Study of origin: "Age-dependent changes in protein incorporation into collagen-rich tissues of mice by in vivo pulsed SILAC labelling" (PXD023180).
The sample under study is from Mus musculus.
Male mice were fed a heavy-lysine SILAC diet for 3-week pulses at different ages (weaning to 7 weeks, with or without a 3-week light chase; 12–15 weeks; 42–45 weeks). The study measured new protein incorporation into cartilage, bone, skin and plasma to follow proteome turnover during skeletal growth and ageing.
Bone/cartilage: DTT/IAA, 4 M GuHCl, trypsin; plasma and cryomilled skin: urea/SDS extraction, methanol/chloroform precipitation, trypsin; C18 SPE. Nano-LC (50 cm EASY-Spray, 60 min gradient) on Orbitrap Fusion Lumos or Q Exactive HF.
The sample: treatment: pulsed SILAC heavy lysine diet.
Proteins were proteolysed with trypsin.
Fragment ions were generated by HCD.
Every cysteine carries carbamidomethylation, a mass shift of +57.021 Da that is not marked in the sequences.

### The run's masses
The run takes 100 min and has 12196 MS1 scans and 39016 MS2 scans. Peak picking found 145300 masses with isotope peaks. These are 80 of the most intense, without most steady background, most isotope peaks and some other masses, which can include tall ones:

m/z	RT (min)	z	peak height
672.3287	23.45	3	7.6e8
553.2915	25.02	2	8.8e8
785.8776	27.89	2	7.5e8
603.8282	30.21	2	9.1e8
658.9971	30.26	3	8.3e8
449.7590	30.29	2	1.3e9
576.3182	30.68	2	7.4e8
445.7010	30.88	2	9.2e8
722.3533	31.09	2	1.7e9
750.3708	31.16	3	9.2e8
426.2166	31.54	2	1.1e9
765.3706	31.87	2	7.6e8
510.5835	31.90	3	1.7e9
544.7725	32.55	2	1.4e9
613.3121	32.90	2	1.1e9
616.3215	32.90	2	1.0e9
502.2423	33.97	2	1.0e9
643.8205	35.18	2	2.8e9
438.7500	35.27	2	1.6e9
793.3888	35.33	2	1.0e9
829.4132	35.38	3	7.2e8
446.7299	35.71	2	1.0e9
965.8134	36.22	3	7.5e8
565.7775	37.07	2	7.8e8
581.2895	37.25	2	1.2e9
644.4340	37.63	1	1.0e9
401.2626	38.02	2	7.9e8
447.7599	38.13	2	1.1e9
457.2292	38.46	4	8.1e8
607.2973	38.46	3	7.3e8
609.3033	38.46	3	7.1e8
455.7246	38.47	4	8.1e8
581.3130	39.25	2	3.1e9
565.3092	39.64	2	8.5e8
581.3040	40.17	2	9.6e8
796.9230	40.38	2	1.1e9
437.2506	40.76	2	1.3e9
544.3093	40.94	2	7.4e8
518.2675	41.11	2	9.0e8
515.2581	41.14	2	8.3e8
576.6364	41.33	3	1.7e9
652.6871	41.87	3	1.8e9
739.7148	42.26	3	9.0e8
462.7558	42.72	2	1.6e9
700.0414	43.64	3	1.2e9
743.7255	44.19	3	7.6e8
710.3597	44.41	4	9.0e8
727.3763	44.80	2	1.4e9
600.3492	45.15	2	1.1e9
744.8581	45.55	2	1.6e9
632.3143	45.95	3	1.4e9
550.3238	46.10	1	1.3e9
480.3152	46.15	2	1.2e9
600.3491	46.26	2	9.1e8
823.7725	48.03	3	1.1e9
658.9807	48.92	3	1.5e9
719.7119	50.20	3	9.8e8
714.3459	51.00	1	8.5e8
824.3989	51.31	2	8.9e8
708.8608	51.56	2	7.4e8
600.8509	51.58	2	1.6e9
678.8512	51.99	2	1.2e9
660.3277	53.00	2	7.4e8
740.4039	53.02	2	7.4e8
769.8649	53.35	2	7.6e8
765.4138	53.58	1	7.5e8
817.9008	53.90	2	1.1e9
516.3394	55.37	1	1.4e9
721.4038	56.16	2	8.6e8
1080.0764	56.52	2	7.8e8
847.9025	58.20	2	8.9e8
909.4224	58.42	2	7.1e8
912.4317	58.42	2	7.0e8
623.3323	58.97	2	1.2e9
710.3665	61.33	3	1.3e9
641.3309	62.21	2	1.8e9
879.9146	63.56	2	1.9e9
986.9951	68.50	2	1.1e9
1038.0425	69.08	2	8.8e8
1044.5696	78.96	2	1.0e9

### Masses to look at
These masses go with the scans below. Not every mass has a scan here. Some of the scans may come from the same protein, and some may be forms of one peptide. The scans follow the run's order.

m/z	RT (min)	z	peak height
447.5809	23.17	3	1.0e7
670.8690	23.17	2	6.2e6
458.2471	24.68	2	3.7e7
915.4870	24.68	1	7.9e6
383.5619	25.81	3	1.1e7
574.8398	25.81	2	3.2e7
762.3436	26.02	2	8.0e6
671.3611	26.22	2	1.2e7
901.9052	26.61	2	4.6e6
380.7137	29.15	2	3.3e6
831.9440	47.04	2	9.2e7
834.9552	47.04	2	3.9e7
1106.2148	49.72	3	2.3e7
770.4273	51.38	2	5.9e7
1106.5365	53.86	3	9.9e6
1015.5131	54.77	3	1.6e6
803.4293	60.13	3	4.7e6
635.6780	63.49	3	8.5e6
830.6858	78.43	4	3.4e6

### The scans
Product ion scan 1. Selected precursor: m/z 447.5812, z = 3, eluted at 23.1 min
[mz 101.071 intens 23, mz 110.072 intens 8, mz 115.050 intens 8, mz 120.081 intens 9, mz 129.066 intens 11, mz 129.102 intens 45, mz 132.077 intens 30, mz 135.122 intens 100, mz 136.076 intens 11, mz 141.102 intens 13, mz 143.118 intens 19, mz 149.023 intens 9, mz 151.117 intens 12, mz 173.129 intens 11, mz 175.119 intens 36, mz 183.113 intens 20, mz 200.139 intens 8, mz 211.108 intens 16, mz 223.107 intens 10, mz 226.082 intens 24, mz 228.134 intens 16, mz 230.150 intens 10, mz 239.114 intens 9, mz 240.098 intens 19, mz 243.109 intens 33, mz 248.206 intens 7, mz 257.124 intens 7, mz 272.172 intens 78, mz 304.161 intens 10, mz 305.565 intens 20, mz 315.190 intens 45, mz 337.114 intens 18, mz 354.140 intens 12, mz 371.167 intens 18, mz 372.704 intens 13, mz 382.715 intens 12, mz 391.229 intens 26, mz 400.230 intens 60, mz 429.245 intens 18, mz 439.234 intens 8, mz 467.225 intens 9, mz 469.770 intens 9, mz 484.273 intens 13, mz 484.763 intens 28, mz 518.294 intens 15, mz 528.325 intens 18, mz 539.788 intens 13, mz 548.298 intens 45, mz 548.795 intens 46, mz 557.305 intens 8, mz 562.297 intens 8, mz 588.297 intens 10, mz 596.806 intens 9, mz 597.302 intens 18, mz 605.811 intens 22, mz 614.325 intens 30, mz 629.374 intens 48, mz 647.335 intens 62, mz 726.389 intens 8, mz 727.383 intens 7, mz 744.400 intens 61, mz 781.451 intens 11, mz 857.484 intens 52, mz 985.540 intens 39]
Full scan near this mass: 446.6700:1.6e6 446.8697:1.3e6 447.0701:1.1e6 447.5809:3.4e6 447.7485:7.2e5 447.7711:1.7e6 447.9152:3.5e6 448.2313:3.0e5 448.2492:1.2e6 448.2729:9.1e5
Annotated peaks: 175.119 [y1 +R]; 272.172 [y2 +P]; 400.230 [y3 +Q]; 528.325 [y4 +K]; 629.374 [y5 +T]; 315.190 [y5^2]; 744.400 [y6 +D]; 372.704 [y6^2]; 857.484 [y7 +L]; 429.245 [y7^2]; 985.540 [y8 +Q]; 557.305 [y9^2 +Q]; 614.325 [y10^2 +N]; 228.134 [b2 +IN]; 726.389 [y6-H2O]; 484.273 [y8-H2O^2]; 484.763 [y8-NH3^2]; 548.298 [y9-H2O^2]; 548.795 [y9-NH3^2]; 605.811 [y10-NH3^2]; 211.108 [b2-NH3]; 467.225 [b4-NH3]; 200.139 [a2]; 230.150 [TK internal]; 243.109 [NQ internal]; 257.124 [QQ internal]; 371.167 [NQQ internal]; 101.071 [imm Q]
Sequence: INQQLDTKQPR
Match confidence: 0.99
Other candidates: nothing close

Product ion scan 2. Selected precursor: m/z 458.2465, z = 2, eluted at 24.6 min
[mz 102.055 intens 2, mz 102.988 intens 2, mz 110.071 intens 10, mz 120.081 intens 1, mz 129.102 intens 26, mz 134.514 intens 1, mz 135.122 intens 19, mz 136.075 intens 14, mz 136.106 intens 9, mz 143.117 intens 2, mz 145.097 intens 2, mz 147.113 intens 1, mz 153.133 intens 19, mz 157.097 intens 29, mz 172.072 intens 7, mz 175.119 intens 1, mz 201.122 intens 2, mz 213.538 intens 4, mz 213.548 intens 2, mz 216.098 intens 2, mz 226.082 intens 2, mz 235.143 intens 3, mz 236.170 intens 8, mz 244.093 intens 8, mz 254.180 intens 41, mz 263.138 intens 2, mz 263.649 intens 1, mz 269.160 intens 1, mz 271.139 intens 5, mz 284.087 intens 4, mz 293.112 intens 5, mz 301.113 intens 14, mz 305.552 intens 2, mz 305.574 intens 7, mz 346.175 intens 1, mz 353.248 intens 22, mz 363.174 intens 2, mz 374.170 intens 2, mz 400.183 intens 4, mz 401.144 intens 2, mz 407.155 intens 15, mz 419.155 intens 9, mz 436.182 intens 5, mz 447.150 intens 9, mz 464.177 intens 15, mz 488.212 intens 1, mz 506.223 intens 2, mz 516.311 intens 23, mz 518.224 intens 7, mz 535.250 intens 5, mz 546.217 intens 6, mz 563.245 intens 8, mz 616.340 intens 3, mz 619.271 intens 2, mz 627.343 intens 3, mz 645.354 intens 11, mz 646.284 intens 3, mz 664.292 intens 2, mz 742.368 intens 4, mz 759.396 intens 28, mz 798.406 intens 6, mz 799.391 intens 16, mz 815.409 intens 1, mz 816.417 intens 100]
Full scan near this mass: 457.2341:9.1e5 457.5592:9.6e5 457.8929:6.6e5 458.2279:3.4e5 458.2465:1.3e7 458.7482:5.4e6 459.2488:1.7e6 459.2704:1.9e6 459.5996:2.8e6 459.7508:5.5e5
Annotated peaks: 153.133 [y1 +K[Label:13C(6)]]; 254.180 [y2 +T]; 353.248 [y3 +V]; 516.311 [y4 +Y]; 645.354 [y5 +E]; 759.396 [y6 +N]; 816.417 [y7 +G]; 157.097 [b2 +VG]; 271.139 [b3 +N]; 400.183 [b4 +E]; 563.245 [b5 +Y]; 135.122 [y1-H2O]; 136.106 [y1-NH3]; 236.170 [y2-H2O]; 627.343 [y5-H2O]; 742.368 [y6-NH3]; 798.406 [y7-H2O]; 799.391 [y7-NH3]; 546.217 [b5-NH3]; 129.102 [a2]; 535.250 [a5]; 172.072 [GN internal]; 201.122 [VT internal]; 216.098 [NE-CO internal]; 226.082 [NE-H2O internal]; 235.143 [YV-CO internal]; 244.093 [NE internal]; 263.138 [YV internal]; 293.112 [EY internal]; 301.113 [GNE internal]; 407.155 [NEY internal]; 464.177 [GNEY internal]; 506.223 [NEYV internal]; 102.055 [imm E]; 136.075 [imm Y]
Sequence: VGNEYVTK[Label:13C(6)]
Match confidence: 0.99
Other candidates: nothing close

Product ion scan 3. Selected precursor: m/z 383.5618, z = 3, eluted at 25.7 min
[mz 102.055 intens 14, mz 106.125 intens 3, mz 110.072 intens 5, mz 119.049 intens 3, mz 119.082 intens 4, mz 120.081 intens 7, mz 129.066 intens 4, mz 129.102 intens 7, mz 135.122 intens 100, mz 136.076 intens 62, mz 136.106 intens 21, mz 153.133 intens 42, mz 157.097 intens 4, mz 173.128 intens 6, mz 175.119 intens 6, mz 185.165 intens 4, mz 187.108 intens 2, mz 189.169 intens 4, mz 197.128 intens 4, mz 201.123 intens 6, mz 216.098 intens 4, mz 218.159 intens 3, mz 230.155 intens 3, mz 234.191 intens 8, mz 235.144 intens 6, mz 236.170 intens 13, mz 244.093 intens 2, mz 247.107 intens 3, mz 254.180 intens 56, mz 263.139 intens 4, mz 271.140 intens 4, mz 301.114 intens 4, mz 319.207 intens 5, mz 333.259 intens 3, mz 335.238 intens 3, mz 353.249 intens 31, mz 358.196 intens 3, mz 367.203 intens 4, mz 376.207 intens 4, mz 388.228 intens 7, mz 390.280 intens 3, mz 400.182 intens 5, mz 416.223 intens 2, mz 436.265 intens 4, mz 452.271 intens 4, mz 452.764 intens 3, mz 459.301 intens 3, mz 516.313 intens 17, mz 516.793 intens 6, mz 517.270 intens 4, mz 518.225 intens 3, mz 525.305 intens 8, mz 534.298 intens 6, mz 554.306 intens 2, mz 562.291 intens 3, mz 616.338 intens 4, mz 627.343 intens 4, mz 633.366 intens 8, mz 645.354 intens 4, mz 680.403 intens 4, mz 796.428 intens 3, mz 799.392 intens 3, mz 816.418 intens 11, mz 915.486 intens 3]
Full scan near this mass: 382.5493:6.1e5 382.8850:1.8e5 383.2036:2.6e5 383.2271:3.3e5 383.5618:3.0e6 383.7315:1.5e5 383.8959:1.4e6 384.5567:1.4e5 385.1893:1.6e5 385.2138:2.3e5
Against scan 2, the neutral mass is about 233.19 Da heavier. The peaks in common include that scan's y1, y2, y3, y4, y5 and y7. Moved by the same mass: that scan's b2 to 390.280 (b4 here), b4 to 633.366 (b6 here), b5 to 796.428 (b7 here).
Annotated peaks: 153.133 [y1 +K[Label:13C(6)]]; 254.180 [y2 +T]; 353.249 [y3 +V]; 516.313 [y4 +Y]; 645.354 [y5 +E]; 816.418 [y7 +GN]; 915.486 [y8 +V]; 525.305 [y9^2 +K[Label:13C(6)]]; 234.191 [b2 +VK[Label:13C(6)]]; 333.259 [b3 +V]; 390.280 [b4 +G]; 633.366 [b6 +NE]; 796.428 [b7 +Y]; 135.122 [y1-H2O]; 136.106 [y1-NH3]; 236.170 [y2-H2O]; 119.082 [y2-NH3^2]; 335.238 [y3-H2O]; 627.343 [y5-H2O]; 799.392 [y7-NH3]; 516.793 [y9-NH3^2]; 616.338 [b6-NH3]; 129.102 [VG-CO internal]; 157.097 [VG internal]; 173.128 [VT-CO internal]; 201.123 [VT internal]; 216.098 [NE-CO internal]; 235.144 [YV-CO internal]; 244.093 [NE internal]; 263.139 [YV internal]; 271.140 [VGN internal]; 301.114 [GNE internal]; 400.182 [VGNE internal]; 102.055 [imm E]; 136.076 [imm Y]
Sequence: VK[Label:13C(6)]VGNEYVTK[Label:13C(6)]
Match confidence: 0.99
Other candidates: nothing close

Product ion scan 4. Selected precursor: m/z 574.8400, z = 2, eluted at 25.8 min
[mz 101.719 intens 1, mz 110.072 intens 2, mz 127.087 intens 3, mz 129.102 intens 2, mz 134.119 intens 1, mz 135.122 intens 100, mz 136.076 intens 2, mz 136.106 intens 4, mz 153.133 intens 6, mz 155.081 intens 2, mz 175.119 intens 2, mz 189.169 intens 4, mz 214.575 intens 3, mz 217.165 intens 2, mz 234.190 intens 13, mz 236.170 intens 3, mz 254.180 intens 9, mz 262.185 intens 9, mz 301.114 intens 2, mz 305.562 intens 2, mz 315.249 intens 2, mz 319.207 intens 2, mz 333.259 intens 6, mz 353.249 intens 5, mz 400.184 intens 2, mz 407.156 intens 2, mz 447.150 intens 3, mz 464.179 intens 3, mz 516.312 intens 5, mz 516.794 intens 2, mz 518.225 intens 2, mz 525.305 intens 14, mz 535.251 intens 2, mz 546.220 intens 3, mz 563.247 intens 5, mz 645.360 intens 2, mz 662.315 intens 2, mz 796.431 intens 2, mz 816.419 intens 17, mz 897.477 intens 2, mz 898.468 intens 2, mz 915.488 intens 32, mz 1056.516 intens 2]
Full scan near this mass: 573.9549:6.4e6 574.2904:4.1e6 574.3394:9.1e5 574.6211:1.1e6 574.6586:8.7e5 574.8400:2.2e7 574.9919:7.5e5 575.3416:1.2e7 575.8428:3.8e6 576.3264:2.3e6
Same neutral mass as scan 3, at another charge and at about the same time. Shared peaks include that scan's y1, y2, y3, y4, y5, y7, y8 and y9^2.
Annotated peaks: 153.133 [y1 +K[Label:13C(6)]]; 254.180 [y2 +T]; 353.249 [y3 +V]; 516.312 [y4 +Y]; 645.360 [y5 +E]; 816.419 [y7 +GN]; 915.488 [y8 +V]; 525.305 [y9^2 +K[Label:13C(6)]]; 234.190 [b2 +VK[Label:13C(6)]]; 333.259 [b3 +V]; 796.431 [b7]; 135.122 [y1-H2O]; 136.106 [y1-NH3]; 236.170 [y2-H2O]; 897.477 [y8-H2O]; 898.468 [y8-NH3]; 516.794 [y9-NH3^2]; 217.165 [b2-NH3]; 315.249 [b3-H2O]; 301.114 [GNE internal]; 400.184 [VGNE internal]; 407.156 [NEY internal]; 464.179 [GNEY internal]; 136.076 [imm Y]
Sequence: VK[Label:13C(6)]VGNEYVTK[Label:13C(6)]
Match confidence: 0.99
Other candidates: nothing close

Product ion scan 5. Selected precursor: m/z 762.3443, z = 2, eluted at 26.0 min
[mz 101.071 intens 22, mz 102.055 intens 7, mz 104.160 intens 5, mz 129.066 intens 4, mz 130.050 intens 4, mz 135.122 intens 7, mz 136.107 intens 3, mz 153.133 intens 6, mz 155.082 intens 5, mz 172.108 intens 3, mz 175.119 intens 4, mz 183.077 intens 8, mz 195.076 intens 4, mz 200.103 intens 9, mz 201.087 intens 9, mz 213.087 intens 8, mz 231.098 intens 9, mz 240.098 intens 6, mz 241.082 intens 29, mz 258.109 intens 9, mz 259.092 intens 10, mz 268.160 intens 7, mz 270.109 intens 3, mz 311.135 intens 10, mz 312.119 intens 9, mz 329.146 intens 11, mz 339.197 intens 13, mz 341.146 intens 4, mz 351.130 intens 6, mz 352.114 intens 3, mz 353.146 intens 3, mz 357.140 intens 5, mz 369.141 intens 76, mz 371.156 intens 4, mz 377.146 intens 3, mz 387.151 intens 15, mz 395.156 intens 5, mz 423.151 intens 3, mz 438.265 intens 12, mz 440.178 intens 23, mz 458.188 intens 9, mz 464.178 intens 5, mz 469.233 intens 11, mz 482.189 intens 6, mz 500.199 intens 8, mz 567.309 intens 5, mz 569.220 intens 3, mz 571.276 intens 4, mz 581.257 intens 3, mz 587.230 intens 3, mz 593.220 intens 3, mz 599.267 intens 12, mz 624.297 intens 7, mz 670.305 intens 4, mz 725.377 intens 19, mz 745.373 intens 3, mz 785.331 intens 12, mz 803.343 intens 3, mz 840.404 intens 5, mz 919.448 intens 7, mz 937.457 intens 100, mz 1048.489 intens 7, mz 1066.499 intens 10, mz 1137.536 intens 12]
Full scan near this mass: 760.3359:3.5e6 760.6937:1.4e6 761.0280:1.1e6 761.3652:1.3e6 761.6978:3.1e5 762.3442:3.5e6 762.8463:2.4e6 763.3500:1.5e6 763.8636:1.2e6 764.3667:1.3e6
Annotated peaks: 153.133 [y1 +K[Label:13C(6)]]; 268.160 [y2 +D]; 339.197 [y3 +A]; 438.265 [y4 +V]; 567.309 [y5 +E]; 725.377 [y7 +GT]; 840.404 [y8 +D]; 937.457 [y9 +P]; 469.233 [y9^2]; 1066.499 [y10 +E]; 1137.536 [y11 +A]; 259.092 [b2 +EE]; 387.151 [b3 +Q]; 458.188 [b4 +A]; 587.230 [b5 +E]; 135.122 [y1-H2O]; 136.107 [y1-NH3]; 919.448 [y9-H2O]; 1048.489 [y10-H2O]; 624.297 [y12-H2O^2]; 241.082 [b2-H2O]; 369.141 [b3-H2O]; 440.178 [b4-H2O]; 569.220 [b5-H2O]; 102.055 [a1]; 231.098 [a2]; 172.108 [QA-CO internal]; 183.077 [AE-H2O internal]; 200.103 [QA internal]; 201.087 [AE internal]; 213.087 [PD internal]; 240.098 [EQ-H2O internal]; 258.109 [EQ internal]; 270.109 [PDG internal]; 311.135 [EQA-H2O internal]; 329.146 [EQA internal]; 371.156 [PDGT internal]; 500.199 [PDGTE internal]; 599.267 [PDGTEV internal]; 101.071 [imm Q]
Sequence: EEQAEPDGTEVADK[Label:13C(6)]
Match confidence: 0.99
Other candidates: nothing close

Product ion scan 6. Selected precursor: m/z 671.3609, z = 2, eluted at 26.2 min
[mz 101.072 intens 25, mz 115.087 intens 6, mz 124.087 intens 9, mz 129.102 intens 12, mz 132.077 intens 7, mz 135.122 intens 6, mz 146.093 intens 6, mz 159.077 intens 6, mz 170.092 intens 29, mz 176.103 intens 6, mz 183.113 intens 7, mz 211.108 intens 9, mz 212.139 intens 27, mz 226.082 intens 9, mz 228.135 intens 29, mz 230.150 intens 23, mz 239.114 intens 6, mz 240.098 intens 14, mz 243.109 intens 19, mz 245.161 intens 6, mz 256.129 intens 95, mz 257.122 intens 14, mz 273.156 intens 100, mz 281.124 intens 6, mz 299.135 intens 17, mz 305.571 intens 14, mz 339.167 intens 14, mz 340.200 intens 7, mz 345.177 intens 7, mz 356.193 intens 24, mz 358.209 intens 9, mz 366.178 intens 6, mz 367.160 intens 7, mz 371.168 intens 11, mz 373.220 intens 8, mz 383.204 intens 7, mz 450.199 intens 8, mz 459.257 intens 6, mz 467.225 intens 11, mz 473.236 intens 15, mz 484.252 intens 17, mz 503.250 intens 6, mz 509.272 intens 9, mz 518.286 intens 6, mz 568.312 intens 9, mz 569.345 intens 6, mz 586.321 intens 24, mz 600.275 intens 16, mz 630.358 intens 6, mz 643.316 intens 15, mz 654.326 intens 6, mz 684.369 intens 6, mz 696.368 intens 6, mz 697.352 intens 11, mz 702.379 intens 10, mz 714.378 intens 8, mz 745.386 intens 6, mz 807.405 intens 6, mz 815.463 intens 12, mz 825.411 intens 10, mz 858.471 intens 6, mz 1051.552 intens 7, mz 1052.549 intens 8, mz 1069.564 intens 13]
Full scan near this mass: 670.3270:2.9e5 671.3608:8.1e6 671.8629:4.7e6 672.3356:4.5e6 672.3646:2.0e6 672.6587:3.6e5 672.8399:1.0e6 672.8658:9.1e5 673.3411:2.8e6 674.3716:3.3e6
Relative to scan 1, the neutral mass is about 0.99 Da heavier. The peaks in common include that scan's b2. Moved by the same mass: that scan's y1 to 176.103, y2 to 273.156, y5 to 630.358, y6 to 745.386, y7 to 858.471.
Annotated peaks: 176.103 [y1 +R[Deamidated]]; 273.156 [y2 +P]; 630.358 [y5 +TKQ]; 745.386 [y6 +D]; 858.471 [y7 +L]; 228.135 [b2 +IN]; 356.193 [b3 +Q]; 484.252 [b4 +Q]; 1069.564 [b9]; 159.077 [y1-NH3]; 256.129 [y2-NH3]; 383.204 [y3-H2O]; 211.108 [b2-NH3]; 339.167 [b3-NH3]; 467.225 [b4-NH3]; 1051.552 [b9-H2O]; 212.139 [TK-H2O internal]; 230.150 [TK internal]; 243.109 [NQ internal]; 257.122 [QQ internal]; 340.200 [TKQ-H2O internal]; 345.177 [DTK internal]; 358.209 [TKQ internal]; 371.168 [NQQ internal]; 473.236 [DTKQ internal]; 101.072 [imm Q]; 1052.549 [b9-H2O iso1]
Sequence: INQQLDTKQPR[Deamidated]
Match confidence: 0.90
Other candidates: nothing close

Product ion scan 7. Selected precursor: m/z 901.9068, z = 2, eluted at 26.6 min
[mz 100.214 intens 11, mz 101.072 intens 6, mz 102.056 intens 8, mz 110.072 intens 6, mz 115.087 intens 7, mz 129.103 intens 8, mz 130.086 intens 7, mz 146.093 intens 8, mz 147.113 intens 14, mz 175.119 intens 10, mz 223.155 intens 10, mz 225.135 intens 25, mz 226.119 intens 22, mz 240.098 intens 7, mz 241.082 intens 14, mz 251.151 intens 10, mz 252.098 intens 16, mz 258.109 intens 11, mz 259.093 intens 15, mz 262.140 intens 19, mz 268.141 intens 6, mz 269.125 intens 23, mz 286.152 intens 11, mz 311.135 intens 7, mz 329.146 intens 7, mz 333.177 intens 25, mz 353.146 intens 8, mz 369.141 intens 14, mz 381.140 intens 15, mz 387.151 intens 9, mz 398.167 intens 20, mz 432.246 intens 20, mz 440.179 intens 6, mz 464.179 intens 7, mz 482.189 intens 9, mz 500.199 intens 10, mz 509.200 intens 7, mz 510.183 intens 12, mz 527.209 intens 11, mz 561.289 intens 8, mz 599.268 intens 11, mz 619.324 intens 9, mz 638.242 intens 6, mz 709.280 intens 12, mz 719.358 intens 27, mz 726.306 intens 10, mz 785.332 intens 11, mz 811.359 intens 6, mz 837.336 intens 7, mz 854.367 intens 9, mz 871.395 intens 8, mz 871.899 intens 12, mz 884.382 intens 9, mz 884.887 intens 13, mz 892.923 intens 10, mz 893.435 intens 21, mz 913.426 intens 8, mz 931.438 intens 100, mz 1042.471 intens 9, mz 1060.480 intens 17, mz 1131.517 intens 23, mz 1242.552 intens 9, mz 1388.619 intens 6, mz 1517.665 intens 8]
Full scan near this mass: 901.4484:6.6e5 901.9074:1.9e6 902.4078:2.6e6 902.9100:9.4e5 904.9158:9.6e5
Annotated peaks: 147.113 [y1 +K]; 262.140 [y2 +D]; 333.177 [y3 +A]; 432.246 [y4 +V]; 561.289 [y5 +E]; 719.358 [y7 +GT]; 931.438 [y9 +PD]; 1060.480 [y10 +E]; 1131.517 [y11 +A]; 1388.619 [y13 +EQ]; 1517.665 [y14 +E]; 286.152 [b2 +QR[Deamidated]]; 129.103 [y1-H2O]; 130.086 [y1-NH3]; 913.426 [y9-H2O]; 1042.471 [y10-H2O]; 1242.552 [y12-NH3]; 268.141 [b2-H2O]; 269.125 [b2-NH3]; 398.167 [b3-NH3]; 527.209 [b4-NH3]; 726.306 [b6-NH3]; 854.367 [b7-H2O]; 101.072 [a1]; 240.098 [EQ-H2O internal]; 241.082 [EE-H2O internal]; 258.109 [EQ internal]; 259.093 [EE internal]; 311.135 [EQA-H2O internal]; 329.146 [EQA internal]; 369.141 [EEQ-H2O internal]; 387.151 [EEQ internal]; 500.199 [PDGTE internal]; 599.268 [PDGTEV internal]; 102.056 [imm E]
Sequence: QR[Deamidated]EEQAEPDGTEVADK
Match confidence: 0.90
Other candidates: nothing close

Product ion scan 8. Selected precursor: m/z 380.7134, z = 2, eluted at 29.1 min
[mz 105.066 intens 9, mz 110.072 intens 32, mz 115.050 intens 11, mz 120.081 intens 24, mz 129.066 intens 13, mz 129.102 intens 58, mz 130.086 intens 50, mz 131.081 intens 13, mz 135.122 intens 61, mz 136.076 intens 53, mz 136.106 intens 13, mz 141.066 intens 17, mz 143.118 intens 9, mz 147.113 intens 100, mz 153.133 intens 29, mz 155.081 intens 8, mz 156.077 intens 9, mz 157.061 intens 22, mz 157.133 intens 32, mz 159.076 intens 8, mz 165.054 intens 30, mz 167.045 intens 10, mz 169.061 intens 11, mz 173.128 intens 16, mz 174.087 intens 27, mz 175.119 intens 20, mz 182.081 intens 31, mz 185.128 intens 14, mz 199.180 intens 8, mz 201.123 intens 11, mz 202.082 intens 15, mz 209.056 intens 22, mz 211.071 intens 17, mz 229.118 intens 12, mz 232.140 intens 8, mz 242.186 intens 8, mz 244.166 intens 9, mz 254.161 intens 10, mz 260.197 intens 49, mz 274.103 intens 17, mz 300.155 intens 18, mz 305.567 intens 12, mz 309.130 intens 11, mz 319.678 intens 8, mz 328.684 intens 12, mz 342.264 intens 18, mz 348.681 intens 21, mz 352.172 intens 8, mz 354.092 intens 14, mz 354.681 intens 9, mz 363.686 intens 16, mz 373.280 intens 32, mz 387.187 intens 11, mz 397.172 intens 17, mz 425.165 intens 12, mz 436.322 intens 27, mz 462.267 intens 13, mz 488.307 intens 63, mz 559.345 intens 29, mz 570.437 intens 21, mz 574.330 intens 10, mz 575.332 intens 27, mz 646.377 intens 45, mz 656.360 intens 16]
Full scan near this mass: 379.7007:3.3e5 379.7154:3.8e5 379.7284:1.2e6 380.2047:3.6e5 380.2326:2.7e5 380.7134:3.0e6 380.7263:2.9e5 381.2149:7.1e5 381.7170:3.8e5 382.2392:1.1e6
Annotated peaks: 147.113 [y1 +K]; 260.197 [y2 +L]; 373.280 [y3 +L]; 488.307 [y4 +D]; 559.345 [y5 +A]; 646.377 [y6 +S]; 202.082 [b2 +NS]; 129.102 [y1-H2O]; 130.086 [y1-NH3]; 242.186 [y2-H2O]; 174.087 [a2]; 274.103 [SAD internal]; 300.155 [ADL internal]; 387.187 [SADL internal]
Sequence: NSADLLK
Match confidence: 0.99
Other candidates: nothing close

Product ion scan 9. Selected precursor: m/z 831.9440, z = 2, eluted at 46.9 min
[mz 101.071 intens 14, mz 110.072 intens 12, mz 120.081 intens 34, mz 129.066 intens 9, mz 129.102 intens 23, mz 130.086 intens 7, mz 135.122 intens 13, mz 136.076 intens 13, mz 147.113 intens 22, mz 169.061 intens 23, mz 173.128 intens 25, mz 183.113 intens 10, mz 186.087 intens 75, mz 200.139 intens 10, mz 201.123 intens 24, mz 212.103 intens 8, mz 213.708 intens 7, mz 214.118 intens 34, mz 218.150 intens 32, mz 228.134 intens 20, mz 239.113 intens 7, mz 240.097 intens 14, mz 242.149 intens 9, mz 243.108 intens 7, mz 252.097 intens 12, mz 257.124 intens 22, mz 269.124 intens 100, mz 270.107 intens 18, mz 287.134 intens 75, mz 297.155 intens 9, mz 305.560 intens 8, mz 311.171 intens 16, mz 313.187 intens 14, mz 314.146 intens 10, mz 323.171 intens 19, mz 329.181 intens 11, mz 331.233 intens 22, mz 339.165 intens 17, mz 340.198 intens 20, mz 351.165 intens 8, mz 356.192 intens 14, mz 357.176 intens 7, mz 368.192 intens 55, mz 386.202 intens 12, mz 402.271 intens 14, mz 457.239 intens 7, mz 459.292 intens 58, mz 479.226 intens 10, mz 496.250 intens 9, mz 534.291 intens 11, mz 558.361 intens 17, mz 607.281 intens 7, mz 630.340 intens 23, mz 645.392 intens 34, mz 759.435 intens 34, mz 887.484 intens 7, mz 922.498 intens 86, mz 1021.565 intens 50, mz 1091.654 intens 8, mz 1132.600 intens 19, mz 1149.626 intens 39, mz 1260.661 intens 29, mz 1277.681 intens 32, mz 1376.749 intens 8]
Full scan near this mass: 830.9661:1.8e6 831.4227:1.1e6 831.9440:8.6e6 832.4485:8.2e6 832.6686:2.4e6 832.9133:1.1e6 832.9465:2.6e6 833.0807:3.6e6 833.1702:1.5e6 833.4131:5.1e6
Annotated peaks: 147.113 [y1 +K]; 218.150 [y2 +A]; 331.233 [y3 +L]; 402.271 [y4 +A]; 459.292 [y5 +G]; 558.361 [y6 +V]; 645.392 [y7 +S]; 759.435 [y8 +N]; 922.498 [y9 +Y]; 1021.565 [y10 +V]; 1149.626 [y11 +Q]; 1277.681 [y12 +Q]; 1376.749 [y13 +V]; 186.087 [b2 +GQ]; 287.134 [b3 +T]; 386.202 [b4 +V]; 129.102 [y1-H2O]; 130.086 [y1-NH3]; 200.139 [y2-H2O]; 201.123 [y2-NH3]; 1132.600 [y11-NH3]; 1260.661 [y12-NH3]; 630.340 [y12-H2O^2]; 169.061 [b2-NH3]; 269.124 [b3-H2O]; 270.107 [b3-NH3]; 368.192 [b4-H2O]; 496.250 [b5-H2O]; 129.066 [GA internal]; 228.134 [VQ internal]; 242.149 [GAL internal]; 257.124 [QQ internal]; 311.171 [QTV-H2O internal]; 313.187 [GALA internal]; 329.181 [QTV internal]; 356.192 [VQQ internal]; 457.239 [QTVQ internal]; 101.071 [imm Q]; 136.076 [imm Y]
Sequence: GQTVQQVYNSVGALAK
Match confidence: 0.99
Other candidates: nothing close

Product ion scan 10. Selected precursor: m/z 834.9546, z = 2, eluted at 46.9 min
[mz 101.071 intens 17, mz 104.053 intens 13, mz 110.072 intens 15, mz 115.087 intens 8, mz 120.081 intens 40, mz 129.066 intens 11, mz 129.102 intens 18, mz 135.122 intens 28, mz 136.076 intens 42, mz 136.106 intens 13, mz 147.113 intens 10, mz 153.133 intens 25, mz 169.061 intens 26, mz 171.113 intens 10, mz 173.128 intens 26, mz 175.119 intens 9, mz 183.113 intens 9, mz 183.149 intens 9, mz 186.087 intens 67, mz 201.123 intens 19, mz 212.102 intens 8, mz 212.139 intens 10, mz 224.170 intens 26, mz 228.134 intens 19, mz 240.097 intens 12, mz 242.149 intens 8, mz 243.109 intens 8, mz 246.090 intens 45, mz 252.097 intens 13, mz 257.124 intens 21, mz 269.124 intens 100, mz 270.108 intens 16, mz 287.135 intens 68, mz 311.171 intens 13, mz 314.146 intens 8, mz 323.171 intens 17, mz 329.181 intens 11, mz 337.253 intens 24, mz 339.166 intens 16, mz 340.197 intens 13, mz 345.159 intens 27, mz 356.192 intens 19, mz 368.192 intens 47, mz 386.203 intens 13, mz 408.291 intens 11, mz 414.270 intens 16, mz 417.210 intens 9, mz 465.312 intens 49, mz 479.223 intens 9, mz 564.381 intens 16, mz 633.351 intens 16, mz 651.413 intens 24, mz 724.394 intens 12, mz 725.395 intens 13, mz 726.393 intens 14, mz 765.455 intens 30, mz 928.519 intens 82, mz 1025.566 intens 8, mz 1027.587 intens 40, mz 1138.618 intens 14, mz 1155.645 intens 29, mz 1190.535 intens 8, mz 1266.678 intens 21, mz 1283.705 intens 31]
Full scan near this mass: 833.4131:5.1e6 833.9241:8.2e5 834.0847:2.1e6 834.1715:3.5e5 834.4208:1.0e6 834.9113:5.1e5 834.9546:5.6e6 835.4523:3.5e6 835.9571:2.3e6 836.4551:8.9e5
Compared with scan 9, this peptide measures about 6.02 Da heavier. Recurring here: that scan's b2, b3 and b4. Moved by the same mass: that scan's y1 to 153.133, y2 to 224.170, y3 to 337.253, y4 to 408.291, y5 to 465.312.
Annotated peaks: 153.133 [y1 +K[Label:13C(6)]]; 224.170 [y2 +A]; 337.253 [y3 +L]; 408.291 [y4 +A]; 465.312 [y5 +G]; 564.381 [y6 +V]; 651.413 [y7 +S]; 765.455 [y8 +N]; 928.519 [y9 +Y]; 1027.587 [y10 +V]; 1155.645 [y11 +Q]; 1283.705 [y12 +Q]; 186.087 [b2 +GQ]; 287.135 [b3 +T]; 386.203 [b4 +V]; 135.122 [y1-H2O]; 136.106 [y1-NH3]; 1138.618 [y11-NH3]; 1266.678 [y12-NH3]; 633.351 [y12-H2O^2]; 169.061 [b2-NH3]; 269.124 [b3-H2O]; 270.108 [b3-NH3]; 368.192 [b4-H2O]; 129.066 [GA internal]; 173.128 [TV-CO internal]; 183.113 [TV-H2O internal]; 201.123 [TV internal]; 228.134 [VQ internal]; 242.149 [GAL internal]; 257.124 [QQ internal]; 311.171 [QTV-H2O internal]; 329.181 [QTV internal]; 356.192 [VQQ internal]; 101.071 [imm Q]; 136.076 [imm Y]
Sequence: GQTVQQVYNSVGALAK[Label:13C(6)]
Match confidence: 0.99
Other candidates: nothing close

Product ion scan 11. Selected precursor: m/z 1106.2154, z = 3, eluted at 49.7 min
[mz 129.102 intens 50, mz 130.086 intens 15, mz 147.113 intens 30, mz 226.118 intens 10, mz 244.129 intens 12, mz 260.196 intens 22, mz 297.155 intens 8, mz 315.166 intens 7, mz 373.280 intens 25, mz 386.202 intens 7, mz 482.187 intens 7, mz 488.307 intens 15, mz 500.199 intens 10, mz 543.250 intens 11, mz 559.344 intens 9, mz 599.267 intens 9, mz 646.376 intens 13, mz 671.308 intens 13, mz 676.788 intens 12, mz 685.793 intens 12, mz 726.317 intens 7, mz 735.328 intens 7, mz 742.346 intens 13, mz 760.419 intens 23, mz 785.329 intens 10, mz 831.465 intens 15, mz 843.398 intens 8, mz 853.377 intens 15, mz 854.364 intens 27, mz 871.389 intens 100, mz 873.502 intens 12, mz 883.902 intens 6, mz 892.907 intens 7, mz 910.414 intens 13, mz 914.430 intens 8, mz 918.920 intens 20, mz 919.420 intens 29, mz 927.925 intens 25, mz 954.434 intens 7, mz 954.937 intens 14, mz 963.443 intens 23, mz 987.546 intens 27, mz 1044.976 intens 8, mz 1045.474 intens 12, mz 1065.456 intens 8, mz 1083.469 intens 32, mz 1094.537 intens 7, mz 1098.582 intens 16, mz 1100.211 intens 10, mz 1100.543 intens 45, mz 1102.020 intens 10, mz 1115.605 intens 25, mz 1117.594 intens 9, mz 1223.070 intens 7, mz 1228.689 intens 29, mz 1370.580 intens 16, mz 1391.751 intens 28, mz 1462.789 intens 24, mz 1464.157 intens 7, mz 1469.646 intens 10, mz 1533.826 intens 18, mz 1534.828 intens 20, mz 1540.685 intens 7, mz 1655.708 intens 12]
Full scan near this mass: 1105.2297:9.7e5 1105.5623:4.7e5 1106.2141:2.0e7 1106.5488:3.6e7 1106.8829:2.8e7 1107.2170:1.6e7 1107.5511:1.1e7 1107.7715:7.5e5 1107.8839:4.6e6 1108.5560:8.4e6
Compared with scan 8, the neutral mass is about 2556.21 Da heavier. Recurring here: that scan's y1, y2, y3, y4, y5 and y6.
Annotated peaks: 147.113 [y1 +K]; 260.196 [y2 +L]; 373.280 [y3 +L]; 488.307 [y4 +D]; 559.344 [y5 +A]; 646.376 [y6 +S]; 760.419 [y7 +N]; 873.502 [y8 +L]; 987.546 [y9 +N]; 1115.605 [y10 +Q]; 1228.689 [y11 +L]; 1391.751 [y12 +Y]; 1462.789 [y13 +A]; 1533.826 [y14 +A]; 831.465 [y15^2 +K]; 1117.594 [y21^2]; 543.250 [b4]; 671.308 [b5 +Q]; 742.346 [b6 +A]; 871.389 [b7 +E]; 1083.469 [b9 +PD]; 1370.580 [b12 +GTE]; 685.793 [b12^2]; 1469.646 [b13 +V]; 735.328 [b13^2]; 1540.685 [b14 +A]; 1655.708 [b15 +D]; 927.925 [b17^2 +KA]; 963.443 [b18^2 +A]; 1044.976 [b19^2 +Y]; 129.102 [y1-H2O]; 130.086 [y1-NH3]; 1098.582 [y10-NH3]; 853.377 [b7-H2O]; 854.364 [b7-NH3]; 1065.456 [b9-H2O]; 676.788 [b12-H2O^2]; 726.317 [b13-H2O^2]; 883.902 [b16-NH3^2]; 918.920 [b17-H2O^2]; 919.420 [b17-NH3^2]; 954.434 [b18-H2O^2]; 954.937 [b18-NH3^2]; 1464.157 [b27-NH3^2]; 843.398 [a7]; 1100.211 [prec-H2O^3]; 1100.543 [prec-NH3^3]; 244.129 [DK internal]; 315.166 [ADK internal]; 386.202 [ADKA internal]; 500.199 [PDGTE internal]; 599.267 [PDGTEV internal]; 1045.474 [b19^2 iso1]; 1534.828 [y14 iso1]
Sequence: QREEQAEPDGTEVADKAAYLQNLNSADLLK
Match confidence: 0.99
Other candidates: nothing close

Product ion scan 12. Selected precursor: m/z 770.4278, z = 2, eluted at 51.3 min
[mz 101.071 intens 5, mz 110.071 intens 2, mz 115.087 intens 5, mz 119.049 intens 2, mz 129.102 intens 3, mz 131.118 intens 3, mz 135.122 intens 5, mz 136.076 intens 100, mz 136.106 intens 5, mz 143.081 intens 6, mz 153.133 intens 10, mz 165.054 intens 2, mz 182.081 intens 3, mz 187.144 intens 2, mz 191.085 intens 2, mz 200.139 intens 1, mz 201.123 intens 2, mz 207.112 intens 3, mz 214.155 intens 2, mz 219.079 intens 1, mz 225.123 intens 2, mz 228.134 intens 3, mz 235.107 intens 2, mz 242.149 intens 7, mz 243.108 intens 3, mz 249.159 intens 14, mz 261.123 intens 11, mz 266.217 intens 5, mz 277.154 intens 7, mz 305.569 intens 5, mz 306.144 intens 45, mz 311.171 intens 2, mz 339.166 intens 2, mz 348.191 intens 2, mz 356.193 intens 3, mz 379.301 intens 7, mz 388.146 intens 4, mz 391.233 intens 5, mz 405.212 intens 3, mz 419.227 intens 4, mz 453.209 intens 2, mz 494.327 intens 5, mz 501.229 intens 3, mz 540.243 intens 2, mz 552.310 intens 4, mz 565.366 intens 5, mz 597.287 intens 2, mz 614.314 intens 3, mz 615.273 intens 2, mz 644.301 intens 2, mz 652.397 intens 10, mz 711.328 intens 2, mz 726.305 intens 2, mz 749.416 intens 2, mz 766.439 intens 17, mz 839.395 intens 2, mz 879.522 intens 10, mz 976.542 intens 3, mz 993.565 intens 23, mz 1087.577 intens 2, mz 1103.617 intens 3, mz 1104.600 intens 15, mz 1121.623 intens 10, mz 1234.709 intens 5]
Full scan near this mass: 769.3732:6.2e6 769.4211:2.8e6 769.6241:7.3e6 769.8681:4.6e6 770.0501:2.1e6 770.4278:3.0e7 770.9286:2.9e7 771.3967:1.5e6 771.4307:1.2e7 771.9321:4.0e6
Annotated peaks: 153.133 [y1 +K[Label:13C(6)]]; 266.217 [y2 +L]; 379.301 [y3 +L]; 494.327 [y4 +D]; 565.366 [y5 +A]; 652.397 [y6 +S]; 766.439 [y7 +N]; 879.522 [y8 +L]; 993.565 [y9 +N]; 1121.623 [y10 +Q]; 1234.709 [y11 +L]; 143.081 [b2 +AA]; 306.144 [b3 +Y]; 419.227 [b4 +L]; 135.122 [y1-H2O]; 136.106 [y1-NH3]; 749.416 [y7-NH3]; 976.542 [y9-NH3]; 1103.617 [y10-H2O]; 1104.600 [y10-NH3]; 552.310 [y10-H2O^2]; 644.301 [b6-NH3]; 115.087 [a2]; 391.233 [a4]; 200.139 [NL-CO internal]; 207.112 [AY-CO internal]; 214.155 [LQ-CO internal]; 228.134 [NL internal]; 235.107 [AY internal]; 242.149 [LQ internal]; 243.108 [QN internal]; 249.159 [YL-CO internal]; 277.154 [YL internal]; 348.191 [AYL internal]; 356.193 [LQN internal]; 388.146 [NSAD internal]; 405.212 [YLQ internal]; 101.071 [imm Q]; 136.076 [imm Y]
Sequence: AAYLQNLNSADLLK[Label:13C(6)]
Match confidence: 0.99
Other candidates: nothing close

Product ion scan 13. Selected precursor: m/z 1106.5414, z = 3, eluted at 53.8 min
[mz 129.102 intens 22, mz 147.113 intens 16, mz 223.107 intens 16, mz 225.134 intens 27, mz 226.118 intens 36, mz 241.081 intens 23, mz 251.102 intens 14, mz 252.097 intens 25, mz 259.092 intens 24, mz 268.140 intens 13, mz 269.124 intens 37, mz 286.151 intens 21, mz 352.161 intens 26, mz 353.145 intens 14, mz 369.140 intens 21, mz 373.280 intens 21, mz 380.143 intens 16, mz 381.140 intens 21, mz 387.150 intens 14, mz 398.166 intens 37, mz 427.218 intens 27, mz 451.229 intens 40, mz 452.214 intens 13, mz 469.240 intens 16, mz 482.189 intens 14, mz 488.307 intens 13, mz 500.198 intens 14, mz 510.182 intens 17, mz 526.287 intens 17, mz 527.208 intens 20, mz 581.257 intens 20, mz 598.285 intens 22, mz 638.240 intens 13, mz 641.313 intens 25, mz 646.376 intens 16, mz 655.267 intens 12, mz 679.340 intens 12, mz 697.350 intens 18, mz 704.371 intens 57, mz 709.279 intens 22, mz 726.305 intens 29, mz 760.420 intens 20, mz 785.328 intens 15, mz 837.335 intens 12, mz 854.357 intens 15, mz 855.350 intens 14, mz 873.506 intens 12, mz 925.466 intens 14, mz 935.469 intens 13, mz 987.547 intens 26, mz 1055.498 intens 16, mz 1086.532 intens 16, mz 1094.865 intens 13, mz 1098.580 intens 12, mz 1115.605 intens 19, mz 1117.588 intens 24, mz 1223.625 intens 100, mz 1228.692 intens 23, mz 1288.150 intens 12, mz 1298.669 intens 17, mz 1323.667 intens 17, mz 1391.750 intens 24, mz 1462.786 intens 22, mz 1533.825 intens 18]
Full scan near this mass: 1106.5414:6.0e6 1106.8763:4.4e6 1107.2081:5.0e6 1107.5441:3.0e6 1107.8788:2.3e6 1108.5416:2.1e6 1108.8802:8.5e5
Compared with scan 11, the neutral mass is about 0.98 Da heavier. The peaks in common include that scan's y8, y9, y10, y11, y12, y13, y14 and y21^2.
Annotated peaks: 147.113 [y1 +K]; 373.280 [y3 +LL]; 488.307 [y4 +D]; 646.376 [y6 +SA]; 760.420 [y7 +N]; 873.506 [y8 +L]; 987.547 [y9 +N]; 1115.605 [y10 +Q]; 1228.692 [y11 +L]; 1391.750 [y12 +Y]; 1462.786 [y13 +A]; 1533.825 [y14 +A]; 1117.588 [y21^2]; 1223.625 [y23^2 +PD]; 1288.150 [y24^2 +E]; 1323.667 [y25^2 +A]; 286.151 [b2 +QR[Deamidated]]; 129.102 [y1-H2O]; 1098.580 [y10-NH3]; 268.140 [b2-H2O]; 269.124 [b2-NH3]; 398.166 [b3-NH3]; 527.208 [b4-NH3]; 655.267 [b5-NH3]; 726.305 [b6-NH3]; 854.357 [b7-H2O]; 855.350 [b7-NH3]; 241.081 [EE-H2O internal]; 259.092 [EE internal]; 369.140 [EEQ-H2O internal]; 387.150 [EEQ internal]; 500.198 [PDGTE internal]
Sequence: QR[Deamidated]EEQAEPDGTEVADKAAYLQNLNSADLLK
Match confidence: 0.99
Other candidates: nothing close

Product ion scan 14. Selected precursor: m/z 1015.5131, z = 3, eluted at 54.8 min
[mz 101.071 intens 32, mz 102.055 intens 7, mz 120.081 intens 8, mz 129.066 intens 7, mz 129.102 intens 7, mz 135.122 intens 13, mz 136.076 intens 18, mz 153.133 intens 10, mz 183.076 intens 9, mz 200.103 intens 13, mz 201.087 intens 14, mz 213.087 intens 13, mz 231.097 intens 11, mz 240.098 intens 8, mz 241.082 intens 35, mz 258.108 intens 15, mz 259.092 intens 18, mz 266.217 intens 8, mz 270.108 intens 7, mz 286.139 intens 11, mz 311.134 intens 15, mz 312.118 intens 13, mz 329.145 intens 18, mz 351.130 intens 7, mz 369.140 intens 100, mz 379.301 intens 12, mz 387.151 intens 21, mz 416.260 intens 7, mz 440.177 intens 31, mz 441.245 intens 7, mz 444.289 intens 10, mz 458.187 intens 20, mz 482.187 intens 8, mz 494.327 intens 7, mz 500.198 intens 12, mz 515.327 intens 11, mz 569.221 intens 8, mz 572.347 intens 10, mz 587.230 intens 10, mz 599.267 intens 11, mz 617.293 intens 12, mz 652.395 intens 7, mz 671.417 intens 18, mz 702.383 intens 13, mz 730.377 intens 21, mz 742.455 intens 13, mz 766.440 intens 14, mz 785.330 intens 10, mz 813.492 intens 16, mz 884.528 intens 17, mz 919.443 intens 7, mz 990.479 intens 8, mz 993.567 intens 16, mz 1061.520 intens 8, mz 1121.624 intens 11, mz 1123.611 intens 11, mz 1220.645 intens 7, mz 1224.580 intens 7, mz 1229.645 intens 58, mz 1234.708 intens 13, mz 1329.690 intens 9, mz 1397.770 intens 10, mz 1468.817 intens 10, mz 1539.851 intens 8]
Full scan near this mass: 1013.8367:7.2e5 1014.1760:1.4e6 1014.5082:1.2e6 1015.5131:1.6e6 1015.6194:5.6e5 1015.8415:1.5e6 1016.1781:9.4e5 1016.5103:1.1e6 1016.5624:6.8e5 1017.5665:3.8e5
Against scan 12, this peptide measures about 1504.68 Da heavier. The peaks in common include scan 12's y2, y3, y4, y6, y7, y9, y10 and y11.
Annotated peaks: 153.133 [y1 +K[Label:13C(6)]]; 266.217 [y2 +L]; 379.301 [y3 +L]; 494.327 [y4 +D]; 652.395 [y6 +SA]; 766.440 [y7 +N]; 993.567 [y9 +NL]; 1121.624 [y10 +Q]; 1234.708 [y11 +L]; 1397.770 [y12 +Y]; 1468.817 [y13 +A]; 1539.851 [y14 +A]; 1123.611 [y21^2]; 1229.645 [y23^2 +PD]; 1329.690 [y25^2 +AE]; 259.092 [b2 +EE]; 387.151 [b3 +Q]; 458.187 [b4 +A]; 587.230 [b5 +E]; 135.122 [y1-H2O]; 1220.645 [y23-H2O^2]; 241.082 [b2-H2O]; 369.140 [b3-H2O]; 440.177 [b4-H2O]; 569.221 [b5-H2O]; 102.055 [a1]; 231.097 [a2]; 183.076 [AE-H2O internal]; 200.103 [QA internal]; 201.087 [AE internal]; 213.087 [PD internal]; 240.098 [EQ-H2O internal]; 258.108 [EQ internal]; 270.108 [PDG internal]; 286.139 [VAD internal]; 311.134 [EQA-H2O internal]; 329.145 [EQA internal]; 500.198 [PDGTE internal]; 599.267 [PDGTEV internal]; 101.071 [imm Q]; 136.076 [imm Y]
Sequence: EEQAEPDGTEVADK[Label:13C(6)]AAYLQNLNSADLLK[Label:13C(6)]
Match confidence: 0.99
Other candidates: nothing close

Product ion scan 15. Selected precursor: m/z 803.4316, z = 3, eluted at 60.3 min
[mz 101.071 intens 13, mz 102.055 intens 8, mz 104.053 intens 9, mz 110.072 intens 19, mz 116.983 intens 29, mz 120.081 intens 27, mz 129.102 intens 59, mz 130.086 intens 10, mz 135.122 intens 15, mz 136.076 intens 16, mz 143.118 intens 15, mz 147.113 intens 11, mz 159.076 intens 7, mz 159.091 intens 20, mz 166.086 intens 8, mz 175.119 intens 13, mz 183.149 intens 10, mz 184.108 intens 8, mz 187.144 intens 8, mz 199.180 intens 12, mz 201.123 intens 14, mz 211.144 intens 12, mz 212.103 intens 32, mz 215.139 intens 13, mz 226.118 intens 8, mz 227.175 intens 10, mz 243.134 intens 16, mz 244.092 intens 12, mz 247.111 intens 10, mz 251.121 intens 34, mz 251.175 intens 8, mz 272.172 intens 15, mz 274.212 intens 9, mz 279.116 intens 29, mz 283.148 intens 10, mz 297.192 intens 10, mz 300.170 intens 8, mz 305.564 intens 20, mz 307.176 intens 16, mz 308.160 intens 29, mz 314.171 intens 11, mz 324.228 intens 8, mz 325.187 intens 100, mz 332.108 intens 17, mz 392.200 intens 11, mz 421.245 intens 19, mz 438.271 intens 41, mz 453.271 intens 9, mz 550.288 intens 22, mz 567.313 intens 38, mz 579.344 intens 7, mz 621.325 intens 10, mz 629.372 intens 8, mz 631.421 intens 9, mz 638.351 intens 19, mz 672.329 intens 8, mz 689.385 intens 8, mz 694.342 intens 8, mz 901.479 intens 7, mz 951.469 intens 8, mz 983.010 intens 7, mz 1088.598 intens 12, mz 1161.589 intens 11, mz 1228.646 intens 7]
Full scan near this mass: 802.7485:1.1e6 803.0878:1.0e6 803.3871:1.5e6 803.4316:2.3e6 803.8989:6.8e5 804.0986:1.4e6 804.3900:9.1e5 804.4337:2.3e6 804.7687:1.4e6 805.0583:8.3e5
Annotated peaks: 175.119 [y1 +R]; 272.172 [y2 +P]; 629.372 [y5 +TKQ]; 279.116 [b2 +MF]; 392.200 [b3 +L]; 1161.589 [b9-NH3]; 251.121 [a2]; 101.071 [imm Q]; 104.053 [imm M]; 120.081 [imm F]; 159.091 [imm W]
Sequence: MFLWMVTRINQQLDTKQPR as its M+3 isotope
Match confidence: 0.55
Other candidates: other 0.45

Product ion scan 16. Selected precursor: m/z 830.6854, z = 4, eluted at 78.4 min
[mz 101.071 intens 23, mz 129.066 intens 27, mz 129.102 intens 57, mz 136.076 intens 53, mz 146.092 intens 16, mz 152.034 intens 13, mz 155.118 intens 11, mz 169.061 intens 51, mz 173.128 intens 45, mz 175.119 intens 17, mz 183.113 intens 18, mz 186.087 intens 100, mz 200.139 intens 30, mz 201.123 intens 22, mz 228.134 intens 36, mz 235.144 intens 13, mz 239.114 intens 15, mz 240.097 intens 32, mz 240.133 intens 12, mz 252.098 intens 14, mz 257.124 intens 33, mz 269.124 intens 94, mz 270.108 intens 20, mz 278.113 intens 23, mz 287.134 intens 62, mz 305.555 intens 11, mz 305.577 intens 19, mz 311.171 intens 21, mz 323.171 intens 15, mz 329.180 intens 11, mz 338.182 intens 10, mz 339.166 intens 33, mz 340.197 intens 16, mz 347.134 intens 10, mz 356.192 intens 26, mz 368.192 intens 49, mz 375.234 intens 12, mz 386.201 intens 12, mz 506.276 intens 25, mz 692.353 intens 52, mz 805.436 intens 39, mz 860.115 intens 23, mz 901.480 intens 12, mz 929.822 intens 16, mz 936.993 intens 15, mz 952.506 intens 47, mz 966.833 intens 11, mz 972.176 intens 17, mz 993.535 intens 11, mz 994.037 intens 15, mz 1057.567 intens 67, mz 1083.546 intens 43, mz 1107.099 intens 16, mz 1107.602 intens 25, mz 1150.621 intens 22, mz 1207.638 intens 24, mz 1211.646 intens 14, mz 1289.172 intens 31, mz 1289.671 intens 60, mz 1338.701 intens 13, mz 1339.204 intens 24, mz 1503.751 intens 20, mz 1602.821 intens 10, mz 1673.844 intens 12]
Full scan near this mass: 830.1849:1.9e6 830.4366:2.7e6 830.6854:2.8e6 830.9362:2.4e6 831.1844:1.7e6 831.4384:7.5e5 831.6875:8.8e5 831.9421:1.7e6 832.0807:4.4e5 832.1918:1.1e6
Annotated peaks: 175.119 [y1 +R]; 375.234 [y3 +VT]; 506.276 [y4 +M]; 692.353 [y5 +W]; 805.436 [y6 +L]; 952.506 [y7 +F]; 1083.546 [y8 +M]; 1211.646 [y9 +K]; 1503.751 [y11 +YE]; 1602.821 [y12 +V]; 1673.844 [y13 +A]; 901.480 [y14^2 +K]; 936.993 [y15^2 +A]; 993.535 [y16^2 +L]; 1057.567 [y18^2 +GA]; 1107.099 [y19^2 +V]; 1150.621 [y20^2 +S]; 1207.638 [y21^2 +N]; 1289.172 [y22^2 +Y]; 1338.701 [y23^2 +V]; 186.087 [b2 +GQ]; 287.134 [b3 +T]; 386.201 [b4 +V]; 169.061 [b2-NH3]; 269.124 [b3-H2O]; 270.108 [b3-NH3]; 368.192 [b4-H2O]; 129.066 [GA internal]; 173.128 [TV-CO internal]; 183.113 [TV-H2O internal]; 200.139 [AK internal]; 201.123 [TV internal]; 228.134 [VQ internal]; 257.124 [QQ internal]; 278.113 [YN internal]; 311.171 [QTV-H2O internal]; 329.180 [QTV internal]; 356.192 [VQQ internal]; 101.071 [imm Q]; 136.076 [imm Y]; 994.037 [y16^2 iso1]; 1107.602 [y19^2 iso1]; 1289.671 [y22^2 iso1]; 1339.204 [y23^2 iso1]
Sequence: GQTVQQVYNSVGALAKAVYEKMFLWMVTR as its M+2 isotope
Match confidence: 0.95
Other candidates: nothing close

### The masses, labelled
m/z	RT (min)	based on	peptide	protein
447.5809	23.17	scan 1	INQQLDTKQPR	Myh1 (or a close relative)
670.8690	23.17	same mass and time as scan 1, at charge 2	INQQLDTKQPR	Myh1 (or a close relative)
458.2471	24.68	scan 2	VGNEYVTK[Label:13C(6)]	Myh1 (or a close relative)
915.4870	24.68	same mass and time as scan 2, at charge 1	VGNEYVTK[Label:13C(6)]	Myh1 (or a close relative)
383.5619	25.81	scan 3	VK[Label:13C(6)]VGNEYVTK[Label:13C(6)]	Myh1 (or a close relative)
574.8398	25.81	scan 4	VK[Label:13C(6)]VGNEYVTK[Label:13C(6)]	Myh1 (or a close relative)
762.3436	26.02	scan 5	EEQAEPDGTEVADK[Label:13C(6)]	Myh1 (or a close relative)
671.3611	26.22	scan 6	INQQLDTKQPR[Deamidated]	Myh1 (or a close relative)
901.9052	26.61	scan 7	QR[Deamidated]EEQAEPDGTEVADK	Myh1 (or a close relative)
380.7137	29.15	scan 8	NSADLLK	Myh1 (or a close relative)
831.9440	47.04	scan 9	GQTVQQVYNSVGALAK	Myh1 (or a close relative)
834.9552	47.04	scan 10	GQTVQQVYNSVGALAK[Label:13C(6)]	Myh1 (or a close relative)
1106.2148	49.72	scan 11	QREEQAEPDGTEVADKAAYLQNLNSADLLK	Myh1
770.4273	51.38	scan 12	AAYLQNLNSADLLK[Label:13C(6)]	Myh1
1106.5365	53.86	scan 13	QR[Deamidated]EEQAEPDGTEVADKAAYLQNLNSADLLK	Myh1
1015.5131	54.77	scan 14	EEQAEPDGTEVADK[Label:13C(6)]AAYLQNLNSADLLK[Label:13C(6)]	Myh1
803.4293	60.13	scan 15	MFLWMVTRINQQLDTKQPR as its M+3 isotope (uncertain)	Myh1 (or a close relative), if the peptide is right
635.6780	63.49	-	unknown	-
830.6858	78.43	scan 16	GQTVQQVYNSVGALAKAVYEKMFLWMVTR as its M+2 isotope	Myh1

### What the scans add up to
- Scans 1, 2, 3, 4, 5, 6, 7, 8, 9, 10, 11, 12, 13, 14 and 16: 11 peptides of Myosin-1 (Myh1, Q5SX40). These scans cover residues 371-400 and 407-456 of its 1942 residues. 7 of the peptides could also come from a close relative. Scan 15 may belong here too.